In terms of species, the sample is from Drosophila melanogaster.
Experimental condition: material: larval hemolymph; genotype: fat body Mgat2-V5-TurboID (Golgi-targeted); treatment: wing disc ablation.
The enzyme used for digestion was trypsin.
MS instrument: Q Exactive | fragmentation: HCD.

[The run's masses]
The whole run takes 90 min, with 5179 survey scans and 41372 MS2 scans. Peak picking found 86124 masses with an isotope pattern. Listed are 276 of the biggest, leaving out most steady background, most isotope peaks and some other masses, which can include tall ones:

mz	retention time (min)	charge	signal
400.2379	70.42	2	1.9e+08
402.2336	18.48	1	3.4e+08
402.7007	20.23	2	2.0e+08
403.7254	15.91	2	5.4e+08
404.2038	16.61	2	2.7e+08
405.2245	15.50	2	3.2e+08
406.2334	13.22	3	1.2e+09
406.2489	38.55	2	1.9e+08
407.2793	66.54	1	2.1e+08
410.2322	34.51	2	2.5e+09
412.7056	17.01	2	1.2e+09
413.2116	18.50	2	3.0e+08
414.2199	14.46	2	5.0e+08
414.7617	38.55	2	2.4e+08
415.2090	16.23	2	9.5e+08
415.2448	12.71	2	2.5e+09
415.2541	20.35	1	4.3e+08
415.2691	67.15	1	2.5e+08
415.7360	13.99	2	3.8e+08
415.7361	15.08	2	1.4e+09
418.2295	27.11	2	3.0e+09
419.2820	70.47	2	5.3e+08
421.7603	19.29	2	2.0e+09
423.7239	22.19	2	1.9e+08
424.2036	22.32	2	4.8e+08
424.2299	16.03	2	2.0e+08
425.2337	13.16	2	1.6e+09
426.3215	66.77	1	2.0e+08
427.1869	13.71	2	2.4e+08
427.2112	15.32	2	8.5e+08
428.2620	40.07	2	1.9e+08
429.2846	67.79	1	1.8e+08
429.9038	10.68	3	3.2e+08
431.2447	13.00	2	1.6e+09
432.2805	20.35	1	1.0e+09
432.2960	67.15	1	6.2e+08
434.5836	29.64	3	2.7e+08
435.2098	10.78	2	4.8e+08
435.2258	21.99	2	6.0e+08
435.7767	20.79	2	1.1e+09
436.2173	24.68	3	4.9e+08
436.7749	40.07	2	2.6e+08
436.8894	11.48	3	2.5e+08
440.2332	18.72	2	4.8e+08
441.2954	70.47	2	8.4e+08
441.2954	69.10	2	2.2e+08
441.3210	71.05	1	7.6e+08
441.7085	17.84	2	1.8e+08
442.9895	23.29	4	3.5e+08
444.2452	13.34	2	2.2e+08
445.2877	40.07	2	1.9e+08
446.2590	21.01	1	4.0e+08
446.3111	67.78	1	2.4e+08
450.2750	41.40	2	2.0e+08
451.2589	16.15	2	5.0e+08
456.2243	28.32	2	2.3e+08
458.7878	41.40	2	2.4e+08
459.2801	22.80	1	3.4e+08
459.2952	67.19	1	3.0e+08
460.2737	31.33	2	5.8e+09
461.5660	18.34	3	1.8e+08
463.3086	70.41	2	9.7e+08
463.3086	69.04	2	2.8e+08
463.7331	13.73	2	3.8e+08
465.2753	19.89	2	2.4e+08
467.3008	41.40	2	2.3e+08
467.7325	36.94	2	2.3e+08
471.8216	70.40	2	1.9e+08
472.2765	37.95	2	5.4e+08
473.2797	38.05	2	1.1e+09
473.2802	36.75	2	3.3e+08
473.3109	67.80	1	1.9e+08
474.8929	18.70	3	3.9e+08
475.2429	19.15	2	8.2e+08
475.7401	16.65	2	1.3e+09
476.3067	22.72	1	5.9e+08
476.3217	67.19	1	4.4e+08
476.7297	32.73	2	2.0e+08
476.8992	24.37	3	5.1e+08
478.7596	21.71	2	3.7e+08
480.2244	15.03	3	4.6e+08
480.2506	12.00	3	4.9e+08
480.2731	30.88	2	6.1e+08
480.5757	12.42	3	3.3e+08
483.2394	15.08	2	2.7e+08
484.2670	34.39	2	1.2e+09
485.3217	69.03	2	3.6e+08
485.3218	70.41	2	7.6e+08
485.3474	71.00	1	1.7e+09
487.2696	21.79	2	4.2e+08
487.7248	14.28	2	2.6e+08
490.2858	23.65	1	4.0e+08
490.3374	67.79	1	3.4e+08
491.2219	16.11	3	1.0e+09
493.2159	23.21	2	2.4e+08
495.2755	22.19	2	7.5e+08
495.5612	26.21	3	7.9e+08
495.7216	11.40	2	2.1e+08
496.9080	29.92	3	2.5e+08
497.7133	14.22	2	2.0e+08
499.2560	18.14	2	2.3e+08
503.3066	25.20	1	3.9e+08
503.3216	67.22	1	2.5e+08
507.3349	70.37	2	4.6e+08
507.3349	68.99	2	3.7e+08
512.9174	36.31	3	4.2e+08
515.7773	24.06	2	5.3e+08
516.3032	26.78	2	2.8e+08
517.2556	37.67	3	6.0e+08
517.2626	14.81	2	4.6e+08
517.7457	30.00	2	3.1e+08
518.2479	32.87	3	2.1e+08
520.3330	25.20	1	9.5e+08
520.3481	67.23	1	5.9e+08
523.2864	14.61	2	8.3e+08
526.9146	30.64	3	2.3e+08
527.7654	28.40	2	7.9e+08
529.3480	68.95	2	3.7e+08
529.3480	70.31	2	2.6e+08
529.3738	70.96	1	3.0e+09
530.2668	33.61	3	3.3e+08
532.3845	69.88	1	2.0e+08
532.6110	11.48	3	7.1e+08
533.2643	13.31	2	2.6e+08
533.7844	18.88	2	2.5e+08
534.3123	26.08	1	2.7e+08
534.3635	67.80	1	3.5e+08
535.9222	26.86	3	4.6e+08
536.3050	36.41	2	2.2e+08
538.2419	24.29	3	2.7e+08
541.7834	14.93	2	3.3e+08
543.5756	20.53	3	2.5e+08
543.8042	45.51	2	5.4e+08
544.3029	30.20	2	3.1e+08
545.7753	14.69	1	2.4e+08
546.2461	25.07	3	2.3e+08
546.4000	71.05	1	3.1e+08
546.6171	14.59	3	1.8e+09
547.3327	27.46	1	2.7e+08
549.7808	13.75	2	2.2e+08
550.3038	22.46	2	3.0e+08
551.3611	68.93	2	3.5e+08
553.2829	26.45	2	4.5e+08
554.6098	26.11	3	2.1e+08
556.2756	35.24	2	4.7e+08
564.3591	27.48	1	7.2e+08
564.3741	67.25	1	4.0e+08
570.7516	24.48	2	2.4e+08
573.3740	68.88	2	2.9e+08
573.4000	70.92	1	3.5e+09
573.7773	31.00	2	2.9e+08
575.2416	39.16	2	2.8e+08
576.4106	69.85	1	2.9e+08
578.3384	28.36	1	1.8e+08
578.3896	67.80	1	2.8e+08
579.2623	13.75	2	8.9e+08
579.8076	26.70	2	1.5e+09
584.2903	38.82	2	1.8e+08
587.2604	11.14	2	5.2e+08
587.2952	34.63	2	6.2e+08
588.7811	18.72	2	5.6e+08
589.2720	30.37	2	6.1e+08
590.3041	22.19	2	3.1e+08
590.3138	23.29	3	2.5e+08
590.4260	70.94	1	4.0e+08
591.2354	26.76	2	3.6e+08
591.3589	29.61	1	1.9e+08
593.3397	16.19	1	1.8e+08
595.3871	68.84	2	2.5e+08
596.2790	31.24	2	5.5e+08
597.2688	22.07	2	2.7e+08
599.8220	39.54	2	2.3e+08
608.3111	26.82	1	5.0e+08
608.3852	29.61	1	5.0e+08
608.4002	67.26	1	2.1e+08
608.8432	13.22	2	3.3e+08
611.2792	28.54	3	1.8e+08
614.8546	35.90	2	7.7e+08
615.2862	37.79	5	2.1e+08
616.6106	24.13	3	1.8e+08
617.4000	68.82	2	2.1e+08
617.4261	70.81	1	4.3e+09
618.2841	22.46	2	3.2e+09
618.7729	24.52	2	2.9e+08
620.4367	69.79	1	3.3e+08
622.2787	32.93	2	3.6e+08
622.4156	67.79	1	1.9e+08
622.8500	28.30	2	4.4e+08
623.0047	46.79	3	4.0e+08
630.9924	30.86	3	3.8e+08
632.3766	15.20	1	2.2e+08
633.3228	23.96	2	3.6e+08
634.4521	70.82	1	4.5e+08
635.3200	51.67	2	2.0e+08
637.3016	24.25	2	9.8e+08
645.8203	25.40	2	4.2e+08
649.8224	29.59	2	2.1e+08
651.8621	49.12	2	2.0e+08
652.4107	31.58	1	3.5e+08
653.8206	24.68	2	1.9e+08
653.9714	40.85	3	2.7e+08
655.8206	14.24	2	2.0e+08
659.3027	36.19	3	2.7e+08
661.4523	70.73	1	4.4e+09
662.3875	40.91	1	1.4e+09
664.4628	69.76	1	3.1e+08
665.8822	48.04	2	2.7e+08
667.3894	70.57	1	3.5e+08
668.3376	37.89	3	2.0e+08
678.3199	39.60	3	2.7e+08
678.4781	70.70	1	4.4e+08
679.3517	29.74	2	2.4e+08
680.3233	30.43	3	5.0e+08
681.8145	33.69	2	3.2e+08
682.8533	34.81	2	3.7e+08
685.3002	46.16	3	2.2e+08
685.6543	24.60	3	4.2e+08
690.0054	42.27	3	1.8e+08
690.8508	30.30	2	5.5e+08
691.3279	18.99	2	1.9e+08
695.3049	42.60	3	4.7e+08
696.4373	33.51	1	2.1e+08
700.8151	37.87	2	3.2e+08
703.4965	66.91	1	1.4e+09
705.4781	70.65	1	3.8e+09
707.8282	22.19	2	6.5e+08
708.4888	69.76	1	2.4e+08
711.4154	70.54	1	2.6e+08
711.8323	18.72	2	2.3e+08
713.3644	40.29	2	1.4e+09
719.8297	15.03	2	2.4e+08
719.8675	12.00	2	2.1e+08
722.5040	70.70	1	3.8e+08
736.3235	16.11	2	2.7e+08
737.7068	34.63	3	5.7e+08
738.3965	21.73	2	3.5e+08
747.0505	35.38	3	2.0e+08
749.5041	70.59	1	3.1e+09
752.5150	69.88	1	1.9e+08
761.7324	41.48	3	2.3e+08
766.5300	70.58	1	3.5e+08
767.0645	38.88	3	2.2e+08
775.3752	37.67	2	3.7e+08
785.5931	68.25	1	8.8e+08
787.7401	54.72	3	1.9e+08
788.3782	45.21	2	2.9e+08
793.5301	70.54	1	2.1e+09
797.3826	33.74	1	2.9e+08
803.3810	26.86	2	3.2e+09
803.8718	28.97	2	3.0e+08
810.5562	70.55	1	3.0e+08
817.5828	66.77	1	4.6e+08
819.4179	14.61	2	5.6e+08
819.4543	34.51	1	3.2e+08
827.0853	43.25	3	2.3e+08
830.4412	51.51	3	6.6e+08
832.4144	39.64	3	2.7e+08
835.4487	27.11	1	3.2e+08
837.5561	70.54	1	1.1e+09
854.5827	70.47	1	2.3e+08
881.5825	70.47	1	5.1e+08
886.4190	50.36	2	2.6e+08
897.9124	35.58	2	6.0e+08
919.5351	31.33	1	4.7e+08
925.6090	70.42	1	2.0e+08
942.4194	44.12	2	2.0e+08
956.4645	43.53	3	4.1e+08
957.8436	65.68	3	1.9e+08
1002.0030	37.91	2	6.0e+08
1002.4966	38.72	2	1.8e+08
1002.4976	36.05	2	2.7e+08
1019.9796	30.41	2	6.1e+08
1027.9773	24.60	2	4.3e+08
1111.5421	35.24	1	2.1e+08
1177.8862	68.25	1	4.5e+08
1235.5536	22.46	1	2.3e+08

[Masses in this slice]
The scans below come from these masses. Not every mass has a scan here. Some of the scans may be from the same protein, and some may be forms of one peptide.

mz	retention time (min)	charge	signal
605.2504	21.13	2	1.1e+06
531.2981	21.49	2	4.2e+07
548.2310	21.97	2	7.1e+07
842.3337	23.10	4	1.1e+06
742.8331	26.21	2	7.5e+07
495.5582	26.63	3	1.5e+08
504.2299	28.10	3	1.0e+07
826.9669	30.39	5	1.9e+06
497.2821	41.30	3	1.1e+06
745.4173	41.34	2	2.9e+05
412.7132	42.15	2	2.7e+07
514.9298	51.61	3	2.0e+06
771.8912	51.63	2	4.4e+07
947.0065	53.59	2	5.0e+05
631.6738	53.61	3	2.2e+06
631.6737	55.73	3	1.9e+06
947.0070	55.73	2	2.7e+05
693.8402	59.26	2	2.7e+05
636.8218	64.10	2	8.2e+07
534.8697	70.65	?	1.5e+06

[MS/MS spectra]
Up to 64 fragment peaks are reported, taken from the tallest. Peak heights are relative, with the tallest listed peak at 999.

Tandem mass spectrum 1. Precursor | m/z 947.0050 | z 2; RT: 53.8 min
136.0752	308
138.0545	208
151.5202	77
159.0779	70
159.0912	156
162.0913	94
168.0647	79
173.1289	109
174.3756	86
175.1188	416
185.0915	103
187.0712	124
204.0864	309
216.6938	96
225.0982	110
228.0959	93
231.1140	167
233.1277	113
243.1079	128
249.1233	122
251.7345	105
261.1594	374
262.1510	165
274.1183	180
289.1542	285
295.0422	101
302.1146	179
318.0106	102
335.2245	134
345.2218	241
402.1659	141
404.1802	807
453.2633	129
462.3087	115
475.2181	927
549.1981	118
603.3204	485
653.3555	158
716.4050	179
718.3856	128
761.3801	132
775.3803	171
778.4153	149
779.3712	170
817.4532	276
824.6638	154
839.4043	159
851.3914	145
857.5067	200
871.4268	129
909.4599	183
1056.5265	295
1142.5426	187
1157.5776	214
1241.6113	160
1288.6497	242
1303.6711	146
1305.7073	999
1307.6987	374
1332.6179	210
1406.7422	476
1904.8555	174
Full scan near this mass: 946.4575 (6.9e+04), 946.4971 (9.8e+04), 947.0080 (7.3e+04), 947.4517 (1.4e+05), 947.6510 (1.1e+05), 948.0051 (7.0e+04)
Proposed peptide: [Delta:H(2)C(2)]-YVDALPFGFPFNRPVK
Confidence: 0.40
Protein: Larval serum protein 2 (Lsp2, Q24388), if the peptide is right
Annotated peaks: imm. Y (136.0752), a1 (162.0913), a2 (261.1594), b2 (289.1542), b3 (404.1802), b4 (475.2181), y11(2+) (653.3555), b8-18 (871.4268), y11 (1305.7073)

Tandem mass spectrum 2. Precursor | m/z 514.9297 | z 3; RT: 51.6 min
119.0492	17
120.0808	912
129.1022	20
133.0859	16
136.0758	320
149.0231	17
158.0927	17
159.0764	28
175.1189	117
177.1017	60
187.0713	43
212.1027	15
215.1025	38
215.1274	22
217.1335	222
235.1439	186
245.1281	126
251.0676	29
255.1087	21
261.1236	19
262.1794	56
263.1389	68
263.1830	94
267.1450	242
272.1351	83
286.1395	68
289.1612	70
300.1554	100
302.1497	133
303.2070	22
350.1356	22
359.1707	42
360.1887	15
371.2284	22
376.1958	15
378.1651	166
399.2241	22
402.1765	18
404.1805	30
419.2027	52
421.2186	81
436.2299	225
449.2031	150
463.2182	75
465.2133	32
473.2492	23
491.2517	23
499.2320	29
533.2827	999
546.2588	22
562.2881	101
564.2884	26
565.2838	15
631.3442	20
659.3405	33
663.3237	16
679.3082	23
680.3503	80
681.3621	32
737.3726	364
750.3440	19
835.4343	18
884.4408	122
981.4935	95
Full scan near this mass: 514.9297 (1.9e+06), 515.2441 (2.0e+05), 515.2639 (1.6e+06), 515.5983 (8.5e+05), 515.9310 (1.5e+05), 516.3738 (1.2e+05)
Proposed peptide: YVDALPFGFPFNR
Confidence: 0.99
Protein: Larval serum protein 2 (Lsp2, Q24388)
Annotated peaks: imm. F (120.0808), imm. Y (136.0758), y1-17 (158.0927), internal DA-28 (159.0764), y1 (175.1189), internal DA (187.0713), internal VD (215.1025), a2 (235.1439), b2-18 (245.1281), b2 (263.1389), y4(2+) (267.1450), y2-17 (272.1351), internal VDA (286.1395), y2 (289.1612), internal DAL (300.1554), internal PFG (302.1497), internal PFN (359.1707), b3 (378.1651), internal VDAL (399.2241), y3-17 (419.2027), y3 (436.2299), b4 (449.2031), y8(2+) (491.2517), y4 (533.2827), b5 (562.2881), a6 (631.3442), b6 (659.3405), y5-17 (663.3237), y5 (680.3503), y6 (737.3726), y7 (884.4408), y8 (981.4935)

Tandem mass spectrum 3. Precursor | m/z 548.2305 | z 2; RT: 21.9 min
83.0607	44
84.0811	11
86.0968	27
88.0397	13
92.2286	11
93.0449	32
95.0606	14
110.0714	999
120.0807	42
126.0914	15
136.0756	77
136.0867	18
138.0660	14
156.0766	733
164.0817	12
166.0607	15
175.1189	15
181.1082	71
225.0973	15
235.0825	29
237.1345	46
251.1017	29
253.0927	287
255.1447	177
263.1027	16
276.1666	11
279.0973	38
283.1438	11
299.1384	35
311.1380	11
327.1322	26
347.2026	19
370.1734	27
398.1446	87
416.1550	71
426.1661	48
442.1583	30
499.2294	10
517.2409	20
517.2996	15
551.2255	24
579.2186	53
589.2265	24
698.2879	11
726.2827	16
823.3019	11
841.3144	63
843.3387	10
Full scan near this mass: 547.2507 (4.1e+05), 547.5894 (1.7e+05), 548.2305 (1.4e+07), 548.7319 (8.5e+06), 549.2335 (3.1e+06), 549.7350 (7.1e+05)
Proposed peptide: HDYYFDVH
Confidence: 0.99
Protein: Larval serum protein 2 (Lsp2, Q24388)
Annotated peaks: imm. D (88.0397), imm. H (110.0714), imm. F (120.0807), imm. Y (136.0756), y1-18 (138.0660), y1 (156.0766), a2 (225.0973), b2-18 (235.0825), y2-18 (237.1345), internal DY-28 (251.1017), b2 (253.0927), y2 (255.1447), internal FD (263.1027), internal DY (279.0973), internal YF-28 (283.1438), internal YY-28 (299.1384), internal YF (311.1380), internal YY (327.1322), y3 (370.1734), b3-18 (398.1446), b3 (416.1550), internal YFD (426.1661), internal DYY (442.1583), y4-18 (499.2294), y4 (517.2409), a4 (551.2255), b4 (579.2186), internal DYYF (589.2265), a5 (698.2879), b5 (726.2827), b6-18 (823.3019), b6 (841.3144)

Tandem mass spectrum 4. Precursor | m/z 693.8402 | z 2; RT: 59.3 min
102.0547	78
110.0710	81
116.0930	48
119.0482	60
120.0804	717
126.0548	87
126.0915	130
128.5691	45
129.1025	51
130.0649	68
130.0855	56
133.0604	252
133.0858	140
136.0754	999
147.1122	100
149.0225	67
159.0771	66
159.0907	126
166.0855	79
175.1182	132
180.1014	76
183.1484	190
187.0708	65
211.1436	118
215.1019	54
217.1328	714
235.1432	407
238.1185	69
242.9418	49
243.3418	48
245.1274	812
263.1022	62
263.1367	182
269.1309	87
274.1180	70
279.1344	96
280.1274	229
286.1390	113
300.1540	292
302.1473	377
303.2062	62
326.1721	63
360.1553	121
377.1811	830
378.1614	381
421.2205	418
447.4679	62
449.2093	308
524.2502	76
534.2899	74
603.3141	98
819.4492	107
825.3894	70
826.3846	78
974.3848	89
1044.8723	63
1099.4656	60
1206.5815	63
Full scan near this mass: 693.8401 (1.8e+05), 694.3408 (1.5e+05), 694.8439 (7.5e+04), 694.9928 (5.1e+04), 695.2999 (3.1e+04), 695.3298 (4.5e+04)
Compared with scan 2, the neutral mass is about 156.10 Da lighter. Shared peaks include that scan's b2, b3 and b4. Moved by the same mass: scan 2's y2 to 133.0604 (y1 here), y3 to 280.1274 (y2 here), y4 to 377.1811 (y3 here), y5 to 524.2502 (y4 here), y8 to 825.3894 (y7 here).
Proposed peptide: YVDALPFGFPFN
Confidence: 0.99
Protein: Larval serum protein 2 (Lsp2, Q24388)
Annotated peaks: imm. F (120.0804), y1 (133.0604), imm. Y (136.0754), internal DA-28 (159.0771), internal LP-28 (183.1484), internal DA (187.0708), internal LP (211.1436), internal VD (215.1019), a2 (235.1432), b2-18 (245.1274), y2-17 (263.1022), b2 (263.1367), y2 (280.1274), internal VDA (286.1390), internal DAL (300.1540), internal PFG (302.1473), b3-18 (360.1553), y3 (377.1811), b3 (378.1614), b4 (449.2093), y4 (524.2502), y7 (825.3894), y11-17 (1206.5815)

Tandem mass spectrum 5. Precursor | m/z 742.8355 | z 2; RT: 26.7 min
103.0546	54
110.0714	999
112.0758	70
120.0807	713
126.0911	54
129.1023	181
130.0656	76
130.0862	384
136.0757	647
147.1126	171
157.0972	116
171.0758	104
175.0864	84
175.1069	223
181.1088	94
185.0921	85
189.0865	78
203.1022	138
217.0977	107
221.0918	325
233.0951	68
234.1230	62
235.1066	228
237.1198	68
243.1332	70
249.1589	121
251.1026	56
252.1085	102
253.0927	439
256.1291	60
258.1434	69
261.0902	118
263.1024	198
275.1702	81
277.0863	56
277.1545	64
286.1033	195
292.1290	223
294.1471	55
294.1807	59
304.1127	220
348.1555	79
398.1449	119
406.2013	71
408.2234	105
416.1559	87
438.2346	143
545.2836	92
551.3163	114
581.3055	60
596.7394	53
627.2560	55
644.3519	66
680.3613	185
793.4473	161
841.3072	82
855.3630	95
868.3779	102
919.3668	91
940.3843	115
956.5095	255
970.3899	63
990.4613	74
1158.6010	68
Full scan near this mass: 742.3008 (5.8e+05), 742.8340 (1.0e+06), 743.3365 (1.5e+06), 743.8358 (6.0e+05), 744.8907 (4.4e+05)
Compared with scan 3, the neutral mass is about 389.21 Da heavier. Shared peaks include that scan's b2, b3 and b6. Moved by the same mass: that scan's y1 to 545.2836 (y4 here), y2 to 644.3519 (y5 here).
Proposed peptide: HDYYFDVHNFK
Confidence: 0.99
Protein: Larval serum protein 2 (Lsp2, Q24388)
Annotated peaks: imm. H (110.0714), imm. F (120.0807), y1-18 (129.1023), y1-17 (130.0862), imm. Y (136.0757), y1 (147.1126), internal FD-28 (235.1066), internal HN (252.1085), b2 (253.0927), internal FD (263.1024), y2-17 (277.1545), y2 (294.1807), b3-18 (398.1449), y3 (408.2234), b3 (416.1559), y4 (545.2836), y5 (644.3519), b6 (841.3072), b7 (940.3843)

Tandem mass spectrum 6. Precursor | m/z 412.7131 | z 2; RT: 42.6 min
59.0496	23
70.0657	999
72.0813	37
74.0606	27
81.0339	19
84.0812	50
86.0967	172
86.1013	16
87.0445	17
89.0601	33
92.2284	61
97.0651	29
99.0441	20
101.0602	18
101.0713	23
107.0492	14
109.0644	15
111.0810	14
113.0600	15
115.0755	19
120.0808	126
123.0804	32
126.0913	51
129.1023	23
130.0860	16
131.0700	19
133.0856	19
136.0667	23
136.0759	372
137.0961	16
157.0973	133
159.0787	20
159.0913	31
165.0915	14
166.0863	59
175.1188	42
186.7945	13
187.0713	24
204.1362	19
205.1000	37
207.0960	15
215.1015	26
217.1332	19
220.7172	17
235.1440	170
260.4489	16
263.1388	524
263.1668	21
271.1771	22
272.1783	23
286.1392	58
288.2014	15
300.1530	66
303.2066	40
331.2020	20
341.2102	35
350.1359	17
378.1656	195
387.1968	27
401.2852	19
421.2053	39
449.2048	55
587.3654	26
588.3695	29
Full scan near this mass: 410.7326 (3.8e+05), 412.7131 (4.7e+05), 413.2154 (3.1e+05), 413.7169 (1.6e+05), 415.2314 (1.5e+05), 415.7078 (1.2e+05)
Relative to scan 4, this peptide measures about 562.25 Da lighter. The peaks in common include that scan's b2, b3 and b4.
Proposed peptide: YVDALPF
Confidence: 0.65
Protein: Larval serum protein 2 (Lsp2, Q24388), if the peptide is right
Annotated peaks: imm. P (70.0657), imm. V (72.0813), imm. L/I (86.0967), imm. F (120.0808), imm. Y (136.0759), y1 (166.0863), internal DA (187.0713), internal VD (215.1015), a2 (235.1440), b2 (263.1388), internal VDA (286.1392), internal DAL (300.1530), b3 (378.1656), a4 (421.2053), b4 (449.2048)

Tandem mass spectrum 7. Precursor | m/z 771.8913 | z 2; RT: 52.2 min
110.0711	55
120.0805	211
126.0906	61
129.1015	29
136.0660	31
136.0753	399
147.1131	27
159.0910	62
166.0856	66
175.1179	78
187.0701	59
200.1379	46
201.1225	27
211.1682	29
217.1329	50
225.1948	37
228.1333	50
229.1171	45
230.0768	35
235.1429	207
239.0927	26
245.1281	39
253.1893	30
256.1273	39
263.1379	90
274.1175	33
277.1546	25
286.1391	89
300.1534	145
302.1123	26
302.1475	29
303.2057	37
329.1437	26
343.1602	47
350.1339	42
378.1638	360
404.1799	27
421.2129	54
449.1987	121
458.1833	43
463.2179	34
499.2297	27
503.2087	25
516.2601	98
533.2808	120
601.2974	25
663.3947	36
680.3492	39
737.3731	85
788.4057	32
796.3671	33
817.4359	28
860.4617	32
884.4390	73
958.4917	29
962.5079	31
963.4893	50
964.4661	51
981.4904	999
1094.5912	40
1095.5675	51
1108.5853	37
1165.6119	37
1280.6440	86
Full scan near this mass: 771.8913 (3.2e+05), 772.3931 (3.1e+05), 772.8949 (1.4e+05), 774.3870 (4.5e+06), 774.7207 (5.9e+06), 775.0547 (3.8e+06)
The same neutral mass as scan 2, in a different charge state. The peaks in common include scan 2's b3, b4, y1, y4, y5, y6, y7 and y8.
Proposed peptide: YVDALPFGFPFNR
Confidence: 0.99
Protein: Larval serum protein 2 (Lsp2, Q24388)
Annotated peaks: imm. F (120.0805), imm. Y (136.0753), y1 (175.1179), internal DA (187.0701), a2 (235.1429), b2-18 (245.1281), b2 (263.1379), internal VDA (286.1391), internal DAL (300.1534), internal PFG (302.1475), b3 (378.1638), b4 (449.1987), y4-17 (516.2601), y4 (533.2808), y5 (680.3492), y6 (737.3731), y7 (884.4390), y8-17 (964.4661), y8 (981.4904), y10 (1165.6119), y11 (1280.6440)

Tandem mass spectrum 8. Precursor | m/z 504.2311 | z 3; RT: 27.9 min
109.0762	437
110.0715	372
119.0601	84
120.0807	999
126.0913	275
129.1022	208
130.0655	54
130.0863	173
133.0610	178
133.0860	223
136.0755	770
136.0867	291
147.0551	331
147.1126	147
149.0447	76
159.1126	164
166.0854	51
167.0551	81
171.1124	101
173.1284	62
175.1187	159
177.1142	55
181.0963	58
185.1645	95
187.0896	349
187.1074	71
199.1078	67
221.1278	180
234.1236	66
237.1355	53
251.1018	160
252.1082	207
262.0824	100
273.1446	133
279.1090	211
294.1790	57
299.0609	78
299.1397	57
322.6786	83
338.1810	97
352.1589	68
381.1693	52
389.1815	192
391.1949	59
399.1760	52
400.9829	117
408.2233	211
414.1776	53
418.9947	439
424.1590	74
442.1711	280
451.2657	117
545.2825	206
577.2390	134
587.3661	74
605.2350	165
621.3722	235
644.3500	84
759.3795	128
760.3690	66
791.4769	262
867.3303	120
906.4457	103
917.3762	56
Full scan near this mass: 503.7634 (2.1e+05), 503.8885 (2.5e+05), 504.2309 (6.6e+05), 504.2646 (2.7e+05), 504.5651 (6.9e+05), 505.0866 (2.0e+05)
Against scan 5, this peptide measures about 26.02 Da heavier. Recurring here: scan 5's y1, y2, y3, y4 and y5. Shifted by that mass: scan 5's b2 to 279.1090, b3 to 442.1711, b6 to 867.3303.
Proposed peptide: [Delta:H(2)C(2)]-HDYYFDVHNFK
Confidence: 0.80
Protein: Larval serum protein 2 (Lsp2, Q24388), if the peptide is right
Annotated peaks: imm. H (110.0715), imm. F (120.0807), y1-18 (129.1022), y1-17 (130.0863), imm. Y (136.0755), a1 (136.0867), y1 (147.1126), internal VH (237.1355), internal HN (252.1082), y4(2+) (273.1446), b2 (279.1090), y2 (294.1790), y5(2+) (322.6786), internal DVH (352.1589), y3-17 (391.1949), internal HNF (399.1760), y3 (408.2233), a3 (414.1776), b3-18 (424.1590), b3 (442.1711), y4 (545.2825), a4 (577.2390), b4 (605.2350), y5 (644.3500), y6 (759.3795), b6 (867.3303), y7 (906.4457)

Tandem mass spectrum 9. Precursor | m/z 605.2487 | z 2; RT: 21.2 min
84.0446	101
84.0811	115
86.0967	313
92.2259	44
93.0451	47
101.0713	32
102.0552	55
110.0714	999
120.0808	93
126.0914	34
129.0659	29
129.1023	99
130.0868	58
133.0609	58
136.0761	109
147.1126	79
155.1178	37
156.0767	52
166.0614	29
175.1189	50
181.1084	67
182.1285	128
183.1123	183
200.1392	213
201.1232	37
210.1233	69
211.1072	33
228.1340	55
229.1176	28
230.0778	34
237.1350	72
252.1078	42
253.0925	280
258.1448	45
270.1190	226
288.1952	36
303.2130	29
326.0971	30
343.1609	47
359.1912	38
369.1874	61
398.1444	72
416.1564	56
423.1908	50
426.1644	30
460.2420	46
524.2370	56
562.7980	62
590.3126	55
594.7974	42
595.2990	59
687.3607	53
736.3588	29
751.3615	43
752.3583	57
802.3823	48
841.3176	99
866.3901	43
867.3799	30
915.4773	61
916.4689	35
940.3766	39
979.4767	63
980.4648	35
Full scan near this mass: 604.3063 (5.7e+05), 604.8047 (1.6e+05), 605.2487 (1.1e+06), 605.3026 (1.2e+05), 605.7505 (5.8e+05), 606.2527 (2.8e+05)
Relative to scan 3, the neutral mass is about 114.04 Da heavier. Shared peaks include scan 3's b2, b3 and b6. Shifted by that mass: that scan's y1 to 270.1190 (y2 here), y2 to 369.1874 (y3 here).
Proposed peptide: HDYYFDVHN
Confidence: 0.90
Protein: Larval serum protein 2 (Lsp2, Q24388)
Annotated peaks: imm. H (110.0714), imm. F (120.0808), y1 (133.0609), imm. Y (136.0761), y2-18 (252.1078), b2 (253.0925), y2 (270.1190), y3 (369.1874), b3-18 (398.1444), b3 (416.1564), internal YFD (426.1644), b6 (841.3176), b7 (940.3766)

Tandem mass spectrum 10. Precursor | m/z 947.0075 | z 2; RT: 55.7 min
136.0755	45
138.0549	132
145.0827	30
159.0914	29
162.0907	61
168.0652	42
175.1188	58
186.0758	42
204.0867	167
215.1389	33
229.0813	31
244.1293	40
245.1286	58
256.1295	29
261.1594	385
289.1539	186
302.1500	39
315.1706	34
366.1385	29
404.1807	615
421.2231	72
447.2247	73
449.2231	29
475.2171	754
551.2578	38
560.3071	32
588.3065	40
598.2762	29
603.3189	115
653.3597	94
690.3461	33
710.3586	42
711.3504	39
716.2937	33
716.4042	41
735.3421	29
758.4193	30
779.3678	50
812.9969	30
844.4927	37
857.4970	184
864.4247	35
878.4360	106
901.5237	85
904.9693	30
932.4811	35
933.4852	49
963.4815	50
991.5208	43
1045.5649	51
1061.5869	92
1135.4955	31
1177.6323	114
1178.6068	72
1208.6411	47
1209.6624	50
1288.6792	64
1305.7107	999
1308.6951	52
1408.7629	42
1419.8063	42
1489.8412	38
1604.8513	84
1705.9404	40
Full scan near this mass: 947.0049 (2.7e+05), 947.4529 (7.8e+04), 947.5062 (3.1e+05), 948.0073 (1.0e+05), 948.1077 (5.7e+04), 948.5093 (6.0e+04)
Proposed peptide: [Delta:H(2)C(2)]-YVDALPFGFPFNRPVK
Confidence: 0.40
Protein: Larval serum protein 2 (Lsp2, Q24388), if the peptide is right
Annotated peaks: imm. Y (136.0755), a1 (162.0907), internal PF (245.1286), a2 (261.1594), b2 (289.1539), internal PFG (302.1500), b3 (404.1807), a4 (447.2247), b4 (475.2171), a5 (560.3071), b5 (588.3065), y11(2+) (653.3597), y7 (857.4970), y9 (1061.5869), y10 (1208.6411), y11-17 (1288.6792), y11 (1305.7107), y13 (1489.8412), y14 (1604.8513)

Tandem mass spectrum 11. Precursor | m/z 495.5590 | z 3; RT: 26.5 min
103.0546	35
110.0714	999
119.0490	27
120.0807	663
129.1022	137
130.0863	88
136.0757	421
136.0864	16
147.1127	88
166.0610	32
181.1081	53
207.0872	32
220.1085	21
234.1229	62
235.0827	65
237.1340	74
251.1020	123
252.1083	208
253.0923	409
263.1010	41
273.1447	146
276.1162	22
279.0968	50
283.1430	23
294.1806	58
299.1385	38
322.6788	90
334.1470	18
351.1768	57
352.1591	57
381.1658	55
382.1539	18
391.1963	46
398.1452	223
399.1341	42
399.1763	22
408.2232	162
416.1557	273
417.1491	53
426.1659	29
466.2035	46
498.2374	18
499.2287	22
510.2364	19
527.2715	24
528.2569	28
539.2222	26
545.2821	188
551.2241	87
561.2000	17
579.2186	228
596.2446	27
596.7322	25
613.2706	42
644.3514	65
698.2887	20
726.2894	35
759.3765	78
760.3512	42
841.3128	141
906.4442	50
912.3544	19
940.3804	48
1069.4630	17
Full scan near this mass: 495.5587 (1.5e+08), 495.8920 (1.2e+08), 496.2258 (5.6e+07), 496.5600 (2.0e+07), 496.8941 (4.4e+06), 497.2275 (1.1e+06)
Same neutral mass as scan 5, in a different charge state and at about the same time. Recurring here: scan 5's b3, b6, b7, y1, y2, y3, y4 and y5.
Proposed peptide: HDYYFDVHNFK
Confidence: 0.99
Protein: Larval serum protein 2 (Lsp2, Q24388)
Annotated peaks: imm. H (110.0714), imm. F (120.0807), y1-18 (129.1022), y1-17 (130.0863), imm. Y (136.0757), y1 (147.1127), b2-18 (235.0827), internal VH (237.1340), internal DY-28 (251.1020), internal HN (252.1083), b2 (253.0923), internal FD (263.1010), y4(2+) (273.1447), internal DY (279.0968), y2 (294.1806), y5(2+) (322.6788), internal VHN (351.1768), internal DVH (352.1591), y3-17 (391.1963), b3-18 (398.1452), internal HNF (399.1763), y3 (408.2232), b3 (416.1557), internal YFD (426.1659), internal DVHN (466.2035), internal FDVH (499.2287), y4-18 (527.2715), y4-17 (528.2569), b8(2+) (539.2222), y4 (545.2821), a4 (551.2241), b4 (579.2186), b9(2+) (596.2446), y5 (644.3514), a5 (698.2887), b5 (726.2894), y6 (759.3765), b6 (841.3128), y7 (906.4442), b7 (940.3804)

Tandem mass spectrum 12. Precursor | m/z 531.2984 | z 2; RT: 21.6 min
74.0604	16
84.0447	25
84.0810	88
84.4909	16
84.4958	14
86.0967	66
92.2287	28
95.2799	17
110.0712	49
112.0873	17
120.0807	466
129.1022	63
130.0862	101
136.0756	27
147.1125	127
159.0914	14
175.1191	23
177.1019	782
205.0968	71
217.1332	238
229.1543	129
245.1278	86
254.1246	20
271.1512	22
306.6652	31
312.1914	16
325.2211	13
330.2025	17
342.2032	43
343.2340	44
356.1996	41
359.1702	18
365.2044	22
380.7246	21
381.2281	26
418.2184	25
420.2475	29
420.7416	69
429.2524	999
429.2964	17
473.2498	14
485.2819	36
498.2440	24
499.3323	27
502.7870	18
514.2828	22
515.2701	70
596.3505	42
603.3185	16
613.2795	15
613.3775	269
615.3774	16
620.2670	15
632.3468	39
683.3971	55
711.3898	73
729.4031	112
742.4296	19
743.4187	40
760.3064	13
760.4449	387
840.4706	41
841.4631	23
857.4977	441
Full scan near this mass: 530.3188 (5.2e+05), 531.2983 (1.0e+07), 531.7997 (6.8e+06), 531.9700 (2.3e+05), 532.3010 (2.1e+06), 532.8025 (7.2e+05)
Proposed peptide: GFPFNRPVK
Confidence: 0.99
Protein: Larval serum protein 2 (Lsp2, Q24388)
Annotated peaks: imm. K-17 (84.0810), imm. R-17 (112.0873), imm. F (120.0807), y1-18 (129.1022), y1-17 (130.0862), y1 (147.1125), a2 (177.1019), b2 (205.0968), internal FP-28 (217.1332), y2-17 (229.1543), internal FP (245.1278), internal NR (271.1512), y3-18 (325.2211), y3 (343.2340), internal PFN (359.1702), y6(2+) (380.7246), internal FNR (418.2184), y7-17(2+) (420.7416), y7(2+) (429.2524), y4 (499.3323), y8(2+) (502.7870), internal PFNR (515.2701), y5-17 (596.3505), y5 (613.3775), internal PFNRPV (711.3898), y6-17 (743.4187), y6 (760.4449), y7-17 (840.4706), y7 (857.4977)

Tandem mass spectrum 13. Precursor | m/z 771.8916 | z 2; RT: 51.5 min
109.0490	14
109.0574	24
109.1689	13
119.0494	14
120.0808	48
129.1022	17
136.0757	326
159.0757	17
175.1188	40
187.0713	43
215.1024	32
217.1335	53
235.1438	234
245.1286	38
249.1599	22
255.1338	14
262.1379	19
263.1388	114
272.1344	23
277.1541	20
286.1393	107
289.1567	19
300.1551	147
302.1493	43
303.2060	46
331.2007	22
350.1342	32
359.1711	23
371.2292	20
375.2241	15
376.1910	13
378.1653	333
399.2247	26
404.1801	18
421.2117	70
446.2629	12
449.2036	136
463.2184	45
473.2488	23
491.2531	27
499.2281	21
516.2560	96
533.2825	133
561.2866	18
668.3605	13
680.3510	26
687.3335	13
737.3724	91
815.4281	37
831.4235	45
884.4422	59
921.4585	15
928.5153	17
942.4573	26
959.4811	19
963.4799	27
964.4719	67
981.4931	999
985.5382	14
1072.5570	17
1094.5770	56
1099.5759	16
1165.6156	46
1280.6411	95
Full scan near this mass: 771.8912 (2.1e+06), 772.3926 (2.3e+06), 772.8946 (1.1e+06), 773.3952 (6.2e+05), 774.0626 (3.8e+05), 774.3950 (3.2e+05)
The same precursor as scan 7. The peaks in common include scan 7's y1, y4, y5, y6, y7, y8, y10 and y11.
Proposed peptide: YVDALPFGFPFNR
Confidence: 0.99
Protein: Larval serum protein 2 (Lsp2, Q24388)
Annotated peaks: imm. F (120.0808), imm. Y (136.0757), internal DA-28 (159.0757), y1 (175.1188), internal DA (187.0713), internal VD (215.1024), a2 (235.1438), b2-18 (245.1286), b2 (263.1388), y2-17 (272.1344), internal VDA (286.1393), internal DAL (300.1551), internal PFG (302.1493), internal PFN (359.1711), b3 (378.1653), internal VDAL (399.2247), b4 (449.2036), y8(2+) (491.2531), y4-17 (516.2560), y4 (533.2825), y5 (680.3510), y6 (737.3724), y7 (884.4422), y8-17 (964.4719), y8 (981.4931), y9 (1094.5770), y10 (1165.6156), y11 (1280.6411)

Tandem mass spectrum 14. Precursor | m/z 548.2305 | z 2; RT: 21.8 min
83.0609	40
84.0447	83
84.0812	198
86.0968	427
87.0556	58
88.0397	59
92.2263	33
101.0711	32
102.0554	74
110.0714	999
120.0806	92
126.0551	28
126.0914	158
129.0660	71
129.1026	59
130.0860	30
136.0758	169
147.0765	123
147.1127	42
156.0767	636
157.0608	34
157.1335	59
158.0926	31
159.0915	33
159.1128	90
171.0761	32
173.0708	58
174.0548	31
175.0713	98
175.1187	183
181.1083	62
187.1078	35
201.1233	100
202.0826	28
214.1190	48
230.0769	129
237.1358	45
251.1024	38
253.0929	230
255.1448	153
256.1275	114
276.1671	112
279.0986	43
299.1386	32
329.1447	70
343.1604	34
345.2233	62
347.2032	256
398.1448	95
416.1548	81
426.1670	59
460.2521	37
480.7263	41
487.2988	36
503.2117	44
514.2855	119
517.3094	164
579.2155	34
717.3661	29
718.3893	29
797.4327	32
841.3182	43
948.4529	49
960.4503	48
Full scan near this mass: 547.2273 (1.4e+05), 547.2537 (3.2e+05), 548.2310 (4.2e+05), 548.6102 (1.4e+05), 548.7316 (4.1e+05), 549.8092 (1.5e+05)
Same precursor as scan 3 and at about the same time. The peaks in common include that scan's b2, b3, b4, b6, y1 and y2.
Proposed peptide: HDYYFDVH
Confidence: 0.95
Protein: Larval serum protein 2 (Lsp2, Q24388)
Annotated peaks: imm. D (88.0397), imm. H (110.0714), imm. F (120.0806), imm. Y (136.0758), y1 (156.0767), y2-18 (237.1358), b2 (253.0929), y2 (255.1448), b3-18 (398.1448), b3 (416.1548), internal YFD (426.1670), b4 (579.2155), b6 (841.3182)

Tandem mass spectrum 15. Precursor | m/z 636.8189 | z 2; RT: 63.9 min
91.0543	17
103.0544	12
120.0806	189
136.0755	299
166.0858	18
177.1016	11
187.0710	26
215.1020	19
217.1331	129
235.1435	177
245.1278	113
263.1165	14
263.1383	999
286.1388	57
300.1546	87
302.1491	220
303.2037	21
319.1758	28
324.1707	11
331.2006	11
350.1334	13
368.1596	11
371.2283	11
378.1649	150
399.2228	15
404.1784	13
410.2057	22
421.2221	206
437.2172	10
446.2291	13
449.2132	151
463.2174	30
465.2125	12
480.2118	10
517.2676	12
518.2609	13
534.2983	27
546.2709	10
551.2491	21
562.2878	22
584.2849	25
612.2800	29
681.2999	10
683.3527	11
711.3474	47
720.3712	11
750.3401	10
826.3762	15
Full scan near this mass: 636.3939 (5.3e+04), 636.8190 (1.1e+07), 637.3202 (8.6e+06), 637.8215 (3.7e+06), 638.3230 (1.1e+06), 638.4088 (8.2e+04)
Compared with scan 4, this peptide measures about 114.04 Da lighter. Shared peaks include that scan's b2 and b3. Moved by the same mass: scan 4's y2 to 166.0858 (y1 here), y4 to 410.2057 (y3 here), y7 to 711.3474 (y6 here).
Proposed peptide: YVDALPFGFPF
Confidence: 0.98
Protein: Larval serum protein 2 (Lsp2, Q24388)
Annotated peaks: imm. F (120.0806), imm. Y (136.0755), y1 (166.0858), internal DA (187.0710), internal VD (215.1020), a2 (235.1435), b2-18 (245.1278), b2 (263.1383), internal VDA (286.1388), internal DAL (300.1546), internal PFG (302.1491), b3 (378.1649), internal VDAL (399.2228), y3 (410.2057), internal PFGFP (546.2709), b5 (562.2878), y6 (711.3474)

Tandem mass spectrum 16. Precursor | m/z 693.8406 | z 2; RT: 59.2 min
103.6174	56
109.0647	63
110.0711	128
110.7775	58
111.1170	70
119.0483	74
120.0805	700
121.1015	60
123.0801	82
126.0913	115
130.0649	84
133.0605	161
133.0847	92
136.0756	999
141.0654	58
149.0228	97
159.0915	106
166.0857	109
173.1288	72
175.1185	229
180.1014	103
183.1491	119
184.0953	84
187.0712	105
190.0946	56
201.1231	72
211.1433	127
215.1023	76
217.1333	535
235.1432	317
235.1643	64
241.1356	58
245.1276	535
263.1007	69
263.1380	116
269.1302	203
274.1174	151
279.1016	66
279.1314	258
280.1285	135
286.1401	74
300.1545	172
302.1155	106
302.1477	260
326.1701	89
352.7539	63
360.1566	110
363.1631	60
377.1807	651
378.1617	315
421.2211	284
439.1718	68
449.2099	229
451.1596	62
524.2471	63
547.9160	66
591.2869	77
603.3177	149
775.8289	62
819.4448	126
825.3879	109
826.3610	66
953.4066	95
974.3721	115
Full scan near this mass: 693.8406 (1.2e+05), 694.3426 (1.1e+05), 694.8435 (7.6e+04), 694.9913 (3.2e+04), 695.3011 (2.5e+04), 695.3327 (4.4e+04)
The same precursor as scan 4 and at about the same time. The peaks in common include scan 4's b2, b3, y1, y2, y3, y4 and y7.
Proposed peptide: YVDALPFGFPFN
Confidence: 0.99
Protein: Larval serum protein 2 (Lsp2, Q24388)
Annotated peaks: imm. F (120.0805), y1 (133.0605), imm. Y (136.0756), internal LP-28 (183.1491), internal DA (187.0712), internal LP (211.1433), internal VD (215.1023), a2 (235.1432), b2-18 (245.1276), y2-17 (263.1007), b2 (263.1380), y2 (280.1285), internal VDA (286.1401), internal DAL (300.1545), internal PFG (302.1477), b3-18 (360.1566), y3 (377.1807), b3 (378.1617), y4 (524.2471), y7 (825.3879)

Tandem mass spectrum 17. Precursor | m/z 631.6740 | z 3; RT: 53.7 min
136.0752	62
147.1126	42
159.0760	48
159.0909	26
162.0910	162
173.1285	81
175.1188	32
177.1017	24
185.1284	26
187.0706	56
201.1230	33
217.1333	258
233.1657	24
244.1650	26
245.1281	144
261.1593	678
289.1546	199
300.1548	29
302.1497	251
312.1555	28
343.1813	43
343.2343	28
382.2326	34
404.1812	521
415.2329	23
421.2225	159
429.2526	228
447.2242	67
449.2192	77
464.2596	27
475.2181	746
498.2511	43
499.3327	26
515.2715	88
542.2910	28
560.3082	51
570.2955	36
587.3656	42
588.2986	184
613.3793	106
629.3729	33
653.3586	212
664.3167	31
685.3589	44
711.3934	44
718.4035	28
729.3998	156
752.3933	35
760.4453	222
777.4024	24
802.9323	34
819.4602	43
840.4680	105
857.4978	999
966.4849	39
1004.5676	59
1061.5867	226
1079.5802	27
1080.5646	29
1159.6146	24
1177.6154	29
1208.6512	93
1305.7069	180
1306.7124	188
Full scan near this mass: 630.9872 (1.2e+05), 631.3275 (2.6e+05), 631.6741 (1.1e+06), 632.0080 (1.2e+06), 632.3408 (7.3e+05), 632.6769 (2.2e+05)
Compared with scan 12, this peptide measures about 831.42 Da heavier. Shared peaks include scan 12's y1, y3, y4, y5, y6, y7 and y7(2+).
Proposed peptide: [Delta:H(2)C(2)]-YVDALPFGFPFNRPVK
Confidence: 0.90
Protein: Larval serum protein 2 (Lsp2, Q24388)
Annotated peaks: imm. Y (136.0752), y1 (147.1126), internal DA-28 (159.0760), a1 (162.0910), internal AL (185.1284), internal DA (187.0706), internal PF-28 (217.1333), internal PF (245.1281), a2 (261.1593), b2 (289.1546), internal DAL (300.1548), internal PFG (302.1497), y3 (343.2343), b3 (404.1812), internal LPFG (415.2329), y7(2+) (429.2526), a4 (447.2242), internal PFGF (449.2192), b4 (475.2181), y4 (499.3327), internal PFNR (515.2715), a5 (560.3082), b5-18 (570.2955), b5 (588.2986), y5 (613.3793), y11(2+) (653.3586), b6 (685.3589), internal PFNRPV (711.3934), y6 (760.4453), y14(2+) (802.9323), y7-17 (840.4680), y7 (857.4978), y8 (1004.5676), y9 (1061.5867), y10 (1208.6512), y11 (1305.7069), y11 13C (1306.7124)

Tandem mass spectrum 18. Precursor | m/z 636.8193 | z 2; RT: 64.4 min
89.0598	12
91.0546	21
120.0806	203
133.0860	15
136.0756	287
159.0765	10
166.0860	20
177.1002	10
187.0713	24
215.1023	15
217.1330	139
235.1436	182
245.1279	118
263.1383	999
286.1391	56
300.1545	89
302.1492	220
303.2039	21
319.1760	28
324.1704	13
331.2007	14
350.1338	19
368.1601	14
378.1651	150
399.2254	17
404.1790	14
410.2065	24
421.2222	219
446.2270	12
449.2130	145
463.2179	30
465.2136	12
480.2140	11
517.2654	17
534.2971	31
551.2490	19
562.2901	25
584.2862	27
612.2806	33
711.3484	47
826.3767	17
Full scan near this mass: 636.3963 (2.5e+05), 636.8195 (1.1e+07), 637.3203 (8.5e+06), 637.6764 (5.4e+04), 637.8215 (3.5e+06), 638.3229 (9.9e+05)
The same precursor as scan 15 and at about the same time. Recurring here: scan 15's b2, b3, b5, y1, y3 and y6.
Proposed peptide: YVDALPFGFPF
Confidence: 0.98
Protein: Larval serum protein 2 (Lsp2, Q24388)
Annotated peaks: imm. F (120.0806), imm. Y (136.0756), internal DA-28 (159.0765), y1 (166.0860), internal DA (187.0713), internal VD (215.1023), a2 (235.1436), b2-18 (245.1279), b2 (263.1383), internal VDA (286.1391), internal DAL (300.1545), internal PFG (302.1492), b3 (378.1651), internal VDAL (399.2254), y3 (410.2065), b5 (562.2901), y6 (711.3484)

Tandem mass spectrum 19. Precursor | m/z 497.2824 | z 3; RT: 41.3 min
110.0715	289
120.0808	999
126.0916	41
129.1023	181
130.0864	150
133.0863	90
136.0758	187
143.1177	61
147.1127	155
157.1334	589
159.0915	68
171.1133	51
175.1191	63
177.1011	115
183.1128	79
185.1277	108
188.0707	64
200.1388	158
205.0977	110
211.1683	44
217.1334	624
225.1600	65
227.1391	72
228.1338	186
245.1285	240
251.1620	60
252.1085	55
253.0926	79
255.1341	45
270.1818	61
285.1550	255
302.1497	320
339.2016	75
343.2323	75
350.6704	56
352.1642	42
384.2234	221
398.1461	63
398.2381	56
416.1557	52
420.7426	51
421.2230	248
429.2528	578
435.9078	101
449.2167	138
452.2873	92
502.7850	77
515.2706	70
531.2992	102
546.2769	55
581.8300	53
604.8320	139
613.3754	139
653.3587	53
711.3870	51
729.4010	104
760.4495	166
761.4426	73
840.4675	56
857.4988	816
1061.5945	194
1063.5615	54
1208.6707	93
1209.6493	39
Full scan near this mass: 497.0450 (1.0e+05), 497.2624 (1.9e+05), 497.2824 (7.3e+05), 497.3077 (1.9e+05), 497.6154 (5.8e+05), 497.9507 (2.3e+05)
Compared with scan 12, this peptide measures about 428.24 Da heavier. Shared peaks include that scan's y1, y3, y5, y6, y7 and y8(2+).
Proposed peptide: ALPFGFPFNRPVK
Confidence: 0.99
Protein: Larval serum protein 2 (Lsp2, Q24388)
Annotated peaks: imm. F (120.0808), y1-18 (129.1023), y1-17 (130.0864), y1 (147.1127), a2 (157.1334), internal FG-28 (177.1011), b2 (185.1277), internal FG (205.0977), internal PF-28 (217.1334), internal PF (245.1285), internal PFG (302.1497), y3 (343.2323), internal FGF (352.1642), y7-17(2+) (420.7426), b4 (429.2528), y11(3+) (435.9078), internal PFGF (449.2167), y8(2+) (502.7850), internal PFNR (515.2706), y9(2+) (531.2992), y10(2+) (604.8320), y5 (613.3754), y11(2+) (653.3587), y6 (760.4495), y7-17 (840.4675), y7 (857.4988), y9 (1061.5945), y10 (1208.6707)

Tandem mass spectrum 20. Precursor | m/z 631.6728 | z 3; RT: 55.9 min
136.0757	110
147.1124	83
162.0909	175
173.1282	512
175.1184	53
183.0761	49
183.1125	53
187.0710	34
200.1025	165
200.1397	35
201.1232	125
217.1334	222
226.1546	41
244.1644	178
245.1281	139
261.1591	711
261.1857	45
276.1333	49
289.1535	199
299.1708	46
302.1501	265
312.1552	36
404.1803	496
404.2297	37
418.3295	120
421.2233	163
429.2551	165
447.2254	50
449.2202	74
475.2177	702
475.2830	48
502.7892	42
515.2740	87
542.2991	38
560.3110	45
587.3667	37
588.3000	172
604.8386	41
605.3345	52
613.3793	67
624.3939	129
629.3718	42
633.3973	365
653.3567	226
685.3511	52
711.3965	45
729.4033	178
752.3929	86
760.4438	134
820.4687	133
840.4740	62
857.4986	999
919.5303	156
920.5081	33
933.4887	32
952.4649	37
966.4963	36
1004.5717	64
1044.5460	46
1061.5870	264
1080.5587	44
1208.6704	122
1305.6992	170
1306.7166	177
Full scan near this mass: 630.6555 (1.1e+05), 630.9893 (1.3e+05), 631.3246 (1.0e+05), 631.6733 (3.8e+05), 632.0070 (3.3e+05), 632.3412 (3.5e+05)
Same precursor as scan 17, but 2 min later. Recurring here: scan 17's y6, y7, y7(2+), y8, y9, y10, y11 and y11(2+).
Proposed peptide: [Delta:H(2)C(2)]-YVDALPFGFPFNRPVK
Confidence: 0.85
Also possible: [Delta:H(2)C(2)]-YVDALPFGFPFNRVPK - 0.05
Protein: Larval serum protein 2 (Lsp2, Q24388)
Annotated peaks for the first candidate: imm. Y (136.0757), y1 (147.1124), a1 (162.0909), internal DA (187.0710), internal PF-28 (217.1334), internal PF (245.1281), a2 (261.1591), b2 (289.1535), internal PFG (302.1501), b3 (404.1803), y7(2+) (429.2551), a4 (447.2254), internal PFGF (449.2202), b4 (475.2177), y8(2+) (502.7892), internal PFNR (515.2740), b5 (588.3000), y10(2+) (604.8386), y10(2+) 13C (605.3345), y5 (613.3793), y11(2+) (653.3567), b6 (685.3511), internal PFNRPV (711.3965), y6 (760.4438), y7-17 (840.4740), y7 (857.4986), y8 (1004.5717), y9-17 (1044.5460), y9 (1061.5870), y10 (1208.6704), y11 (1305.6992)

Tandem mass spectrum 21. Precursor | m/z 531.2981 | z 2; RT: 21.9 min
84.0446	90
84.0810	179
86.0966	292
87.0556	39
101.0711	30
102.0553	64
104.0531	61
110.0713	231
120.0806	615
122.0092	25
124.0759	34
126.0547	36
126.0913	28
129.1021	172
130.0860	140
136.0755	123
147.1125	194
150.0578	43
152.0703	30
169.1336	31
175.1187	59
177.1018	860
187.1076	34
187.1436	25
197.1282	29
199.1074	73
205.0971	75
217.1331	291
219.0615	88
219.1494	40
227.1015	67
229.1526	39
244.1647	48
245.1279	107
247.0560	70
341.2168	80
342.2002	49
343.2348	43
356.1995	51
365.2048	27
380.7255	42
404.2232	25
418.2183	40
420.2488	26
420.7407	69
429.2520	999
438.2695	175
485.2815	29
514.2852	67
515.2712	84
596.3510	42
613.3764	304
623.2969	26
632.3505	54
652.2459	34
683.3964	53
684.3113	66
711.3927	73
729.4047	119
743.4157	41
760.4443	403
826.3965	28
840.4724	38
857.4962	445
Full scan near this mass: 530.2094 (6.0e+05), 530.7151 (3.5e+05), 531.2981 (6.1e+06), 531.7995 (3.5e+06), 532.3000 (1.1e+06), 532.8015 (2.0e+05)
The same precursor as scan 12 and at about the same time. Recurring here: that scan's b2, y1, y3, y5, y6, y6(2+), y7 and y7(2+).
Proposed peptide: GFPFNRPVK
Confidence: 0.99
Protein: Larval serum protein 2 (Lsp2, Q24388)
Annotated peaks: imm. K-17 (84.0810), imm. N (87.0556), imm. F (120.0806), y1-18 (129.1021), y1-17 (130.0860), y1 (147.1125), internal PV-28 (169.1336), a2 (177.1018), internal PV (197.1282), b2 (205.0971), internal FP-28 (217.1331), y2-17 (229.1526), internal FP (245.1279), y3 (343.2348), y6(2+) (380.7255), internal FNR (418.2183), y7-17(2+) (420.7407), y7(2+) (429.2520), internal PFNR (515.2712), y5-17 (596.3510), y5 (613.3764), internal PFNRPV (711.3927), y6-17 (743.4157), y6 (760.4443), y7-17 (840.4724), y7 (857.4962)

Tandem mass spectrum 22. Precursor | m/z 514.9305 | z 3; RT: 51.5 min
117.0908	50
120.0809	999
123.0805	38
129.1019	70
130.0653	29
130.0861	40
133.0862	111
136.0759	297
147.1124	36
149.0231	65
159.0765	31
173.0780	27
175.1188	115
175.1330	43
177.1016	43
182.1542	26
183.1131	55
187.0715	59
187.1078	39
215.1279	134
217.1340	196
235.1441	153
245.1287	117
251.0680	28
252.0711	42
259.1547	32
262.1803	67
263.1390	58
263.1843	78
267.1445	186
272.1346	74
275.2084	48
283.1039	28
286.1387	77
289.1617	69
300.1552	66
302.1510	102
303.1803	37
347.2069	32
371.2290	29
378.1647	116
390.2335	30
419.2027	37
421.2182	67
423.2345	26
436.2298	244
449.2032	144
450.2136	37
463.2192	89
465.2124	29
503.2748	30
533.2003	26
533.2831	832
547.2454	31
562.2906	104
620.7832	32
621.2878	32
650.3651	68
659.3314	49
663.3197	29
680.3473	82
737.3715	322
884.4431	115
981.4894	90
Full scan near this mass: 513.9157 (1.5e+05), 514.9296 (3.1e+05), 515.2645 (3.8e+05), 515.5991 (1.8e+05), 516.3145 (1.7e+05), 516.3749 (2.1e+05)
The same neutral mass as scan 13, in a different charge state and at about the same time. The peaks in common include that scan's b3, b4, y1, y4, y5, y6, y7 and y8.
Proposed peptide: YVDALPFGFPFNR
Confidence: 0.99
Protein: Larval serum protein 2 (Lsp2, Q24388)
Annotated peaks: imm. F (120.0809), imm. Y (136.0759), internal DA-28 (159.0765), y1 (175.1188), internal DA (187.0715), a2 (235.1441), b2-18 (245.1287), b2 (263.1390), y4(2+) (267.1445), y2-17 (272.1346), internal VDA (286.1387), y2 (289.1617), internal DAL (300.1552), internal PFG (302.1510), b3 (378.1647), y3-17 (419.2027), y3 (436.2298), b4 (449.2032), y4 (533.2831), b5 (562.2906), y5-17 (663.3197), y5 (680.3473), y6 (737.3715), y7 (884.4431), y8 (981.4894)

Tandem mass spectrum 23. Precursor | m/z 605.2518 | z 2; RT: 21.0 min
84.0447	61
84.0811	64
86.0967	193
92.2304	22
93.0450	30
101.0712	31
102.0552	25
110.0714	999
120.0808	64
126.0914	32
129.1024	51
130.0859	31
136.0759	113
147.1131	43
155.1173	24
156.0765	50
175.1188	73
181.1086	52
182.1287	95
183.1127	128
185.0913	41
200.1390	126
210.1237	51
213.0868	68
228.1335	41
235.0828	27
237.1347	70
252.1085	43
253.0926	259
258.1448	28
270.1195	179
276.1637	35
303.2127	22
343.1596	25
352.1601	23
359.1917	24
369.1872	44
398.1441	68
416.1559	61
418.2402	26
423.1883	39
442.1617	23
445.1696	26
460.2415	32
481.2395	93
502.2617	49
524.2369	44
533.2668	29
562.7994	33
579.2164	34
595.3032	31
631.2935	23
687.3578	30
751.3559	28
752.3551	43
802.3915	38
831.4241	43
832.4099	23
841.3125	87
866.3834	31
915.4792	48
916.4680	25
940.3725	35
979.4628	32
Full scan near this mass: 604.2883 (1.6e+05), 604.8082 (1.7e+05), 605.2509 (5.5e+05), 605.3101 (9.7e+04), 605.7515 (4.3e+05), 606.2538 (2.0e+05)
Same precursor as scan 9 and at about the same time. Shared peaks include that scan's b2, b3, b6, b7, y2 and y3.
Proposed peptide: HDYYFDVHN
Confidence: 0.98
Protein: Larval serum protein 2 (Lsp2, Q24388)
Annotated peaks: imm. H (110.0714), imm. F (120.0808), imm. Y (136.0759), b2-18 (235.0828), internal VH (237.1347), y2-18 (252.1085), b2 (253.0926), y2 (270.1195), y3-17 (352.1601), y3 (369.1872), b3-18 (398.1441), b3 (416.1559), internal DYY (442.1617), b4 (579.2164), b6 (841.3125), b7 (940.3725)

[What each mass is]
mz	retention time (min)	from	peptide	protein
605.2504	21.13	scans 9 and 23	HDYYFDVHN	Lsp2
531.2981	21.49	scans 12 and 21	GFPFNRPVK	Lsp2
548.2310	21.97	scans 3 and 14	HDYYFDVH	Lsp2
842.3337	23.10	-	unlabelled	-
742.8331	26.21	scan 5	HDYYFDVHNFK	Lsp2
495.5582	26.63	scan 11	HDYYFDVHNFK	Lsp2
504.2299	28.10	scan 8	[Delta:H(2)C(2)]-HDYYFDVHNFK (uncertain)	Lsp2, if the peptide is right
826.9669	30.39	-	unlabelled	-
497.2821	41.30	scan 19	ALPFGFPFNRPVK	Lsp2
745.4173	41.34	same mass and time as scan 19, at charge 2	ALPFGFPFNRPVK	Lsp2
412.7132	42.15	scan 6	YVDALPF (uncertain)	Lsp2, if the peptide is right
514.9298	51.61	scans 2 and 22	YVDALPFGFPFNR	Lsp2
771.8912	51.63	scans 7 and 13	YVDALPFGFPFNR	Lsp2
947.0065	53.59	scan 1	[Delta:H(2)C(2)]-YVDALPFGFPFNRPVK (only a guess)	Lsp2, if the peptide is right
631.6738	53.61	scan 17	[Delta:H(2)C(2)]-YVDALPFGFPFNRPVK	Lsp2
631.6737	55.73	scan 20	[Delta:H(2)C(2)]-YVDALPFGFPFNRPVK	Lsp2
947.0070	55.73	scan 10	[Delta:H(2)C(2)]-YVDALPFGFPFNRPVK (only a guess)	Lsp2, if the peptide is right
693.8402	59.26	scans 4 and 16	YVDALPFGFPFN	Lsp2
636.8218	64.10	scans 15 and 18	YVDALPFGFPF	Lsp2
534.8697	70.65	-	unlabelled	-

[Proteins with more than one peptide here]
- Scans 2, 3, 4, 5, 7, 9, 11, 12, 13, 14, 15, 16, 17, 18, 19, 20, 21, 22 and 23: 9 peptides of Larval serum protein 2 (Lsp2, Q24388). These scans cover residues 659-685 of its 701 residues. Scans 1, 6, 8 and 10 may belong here too.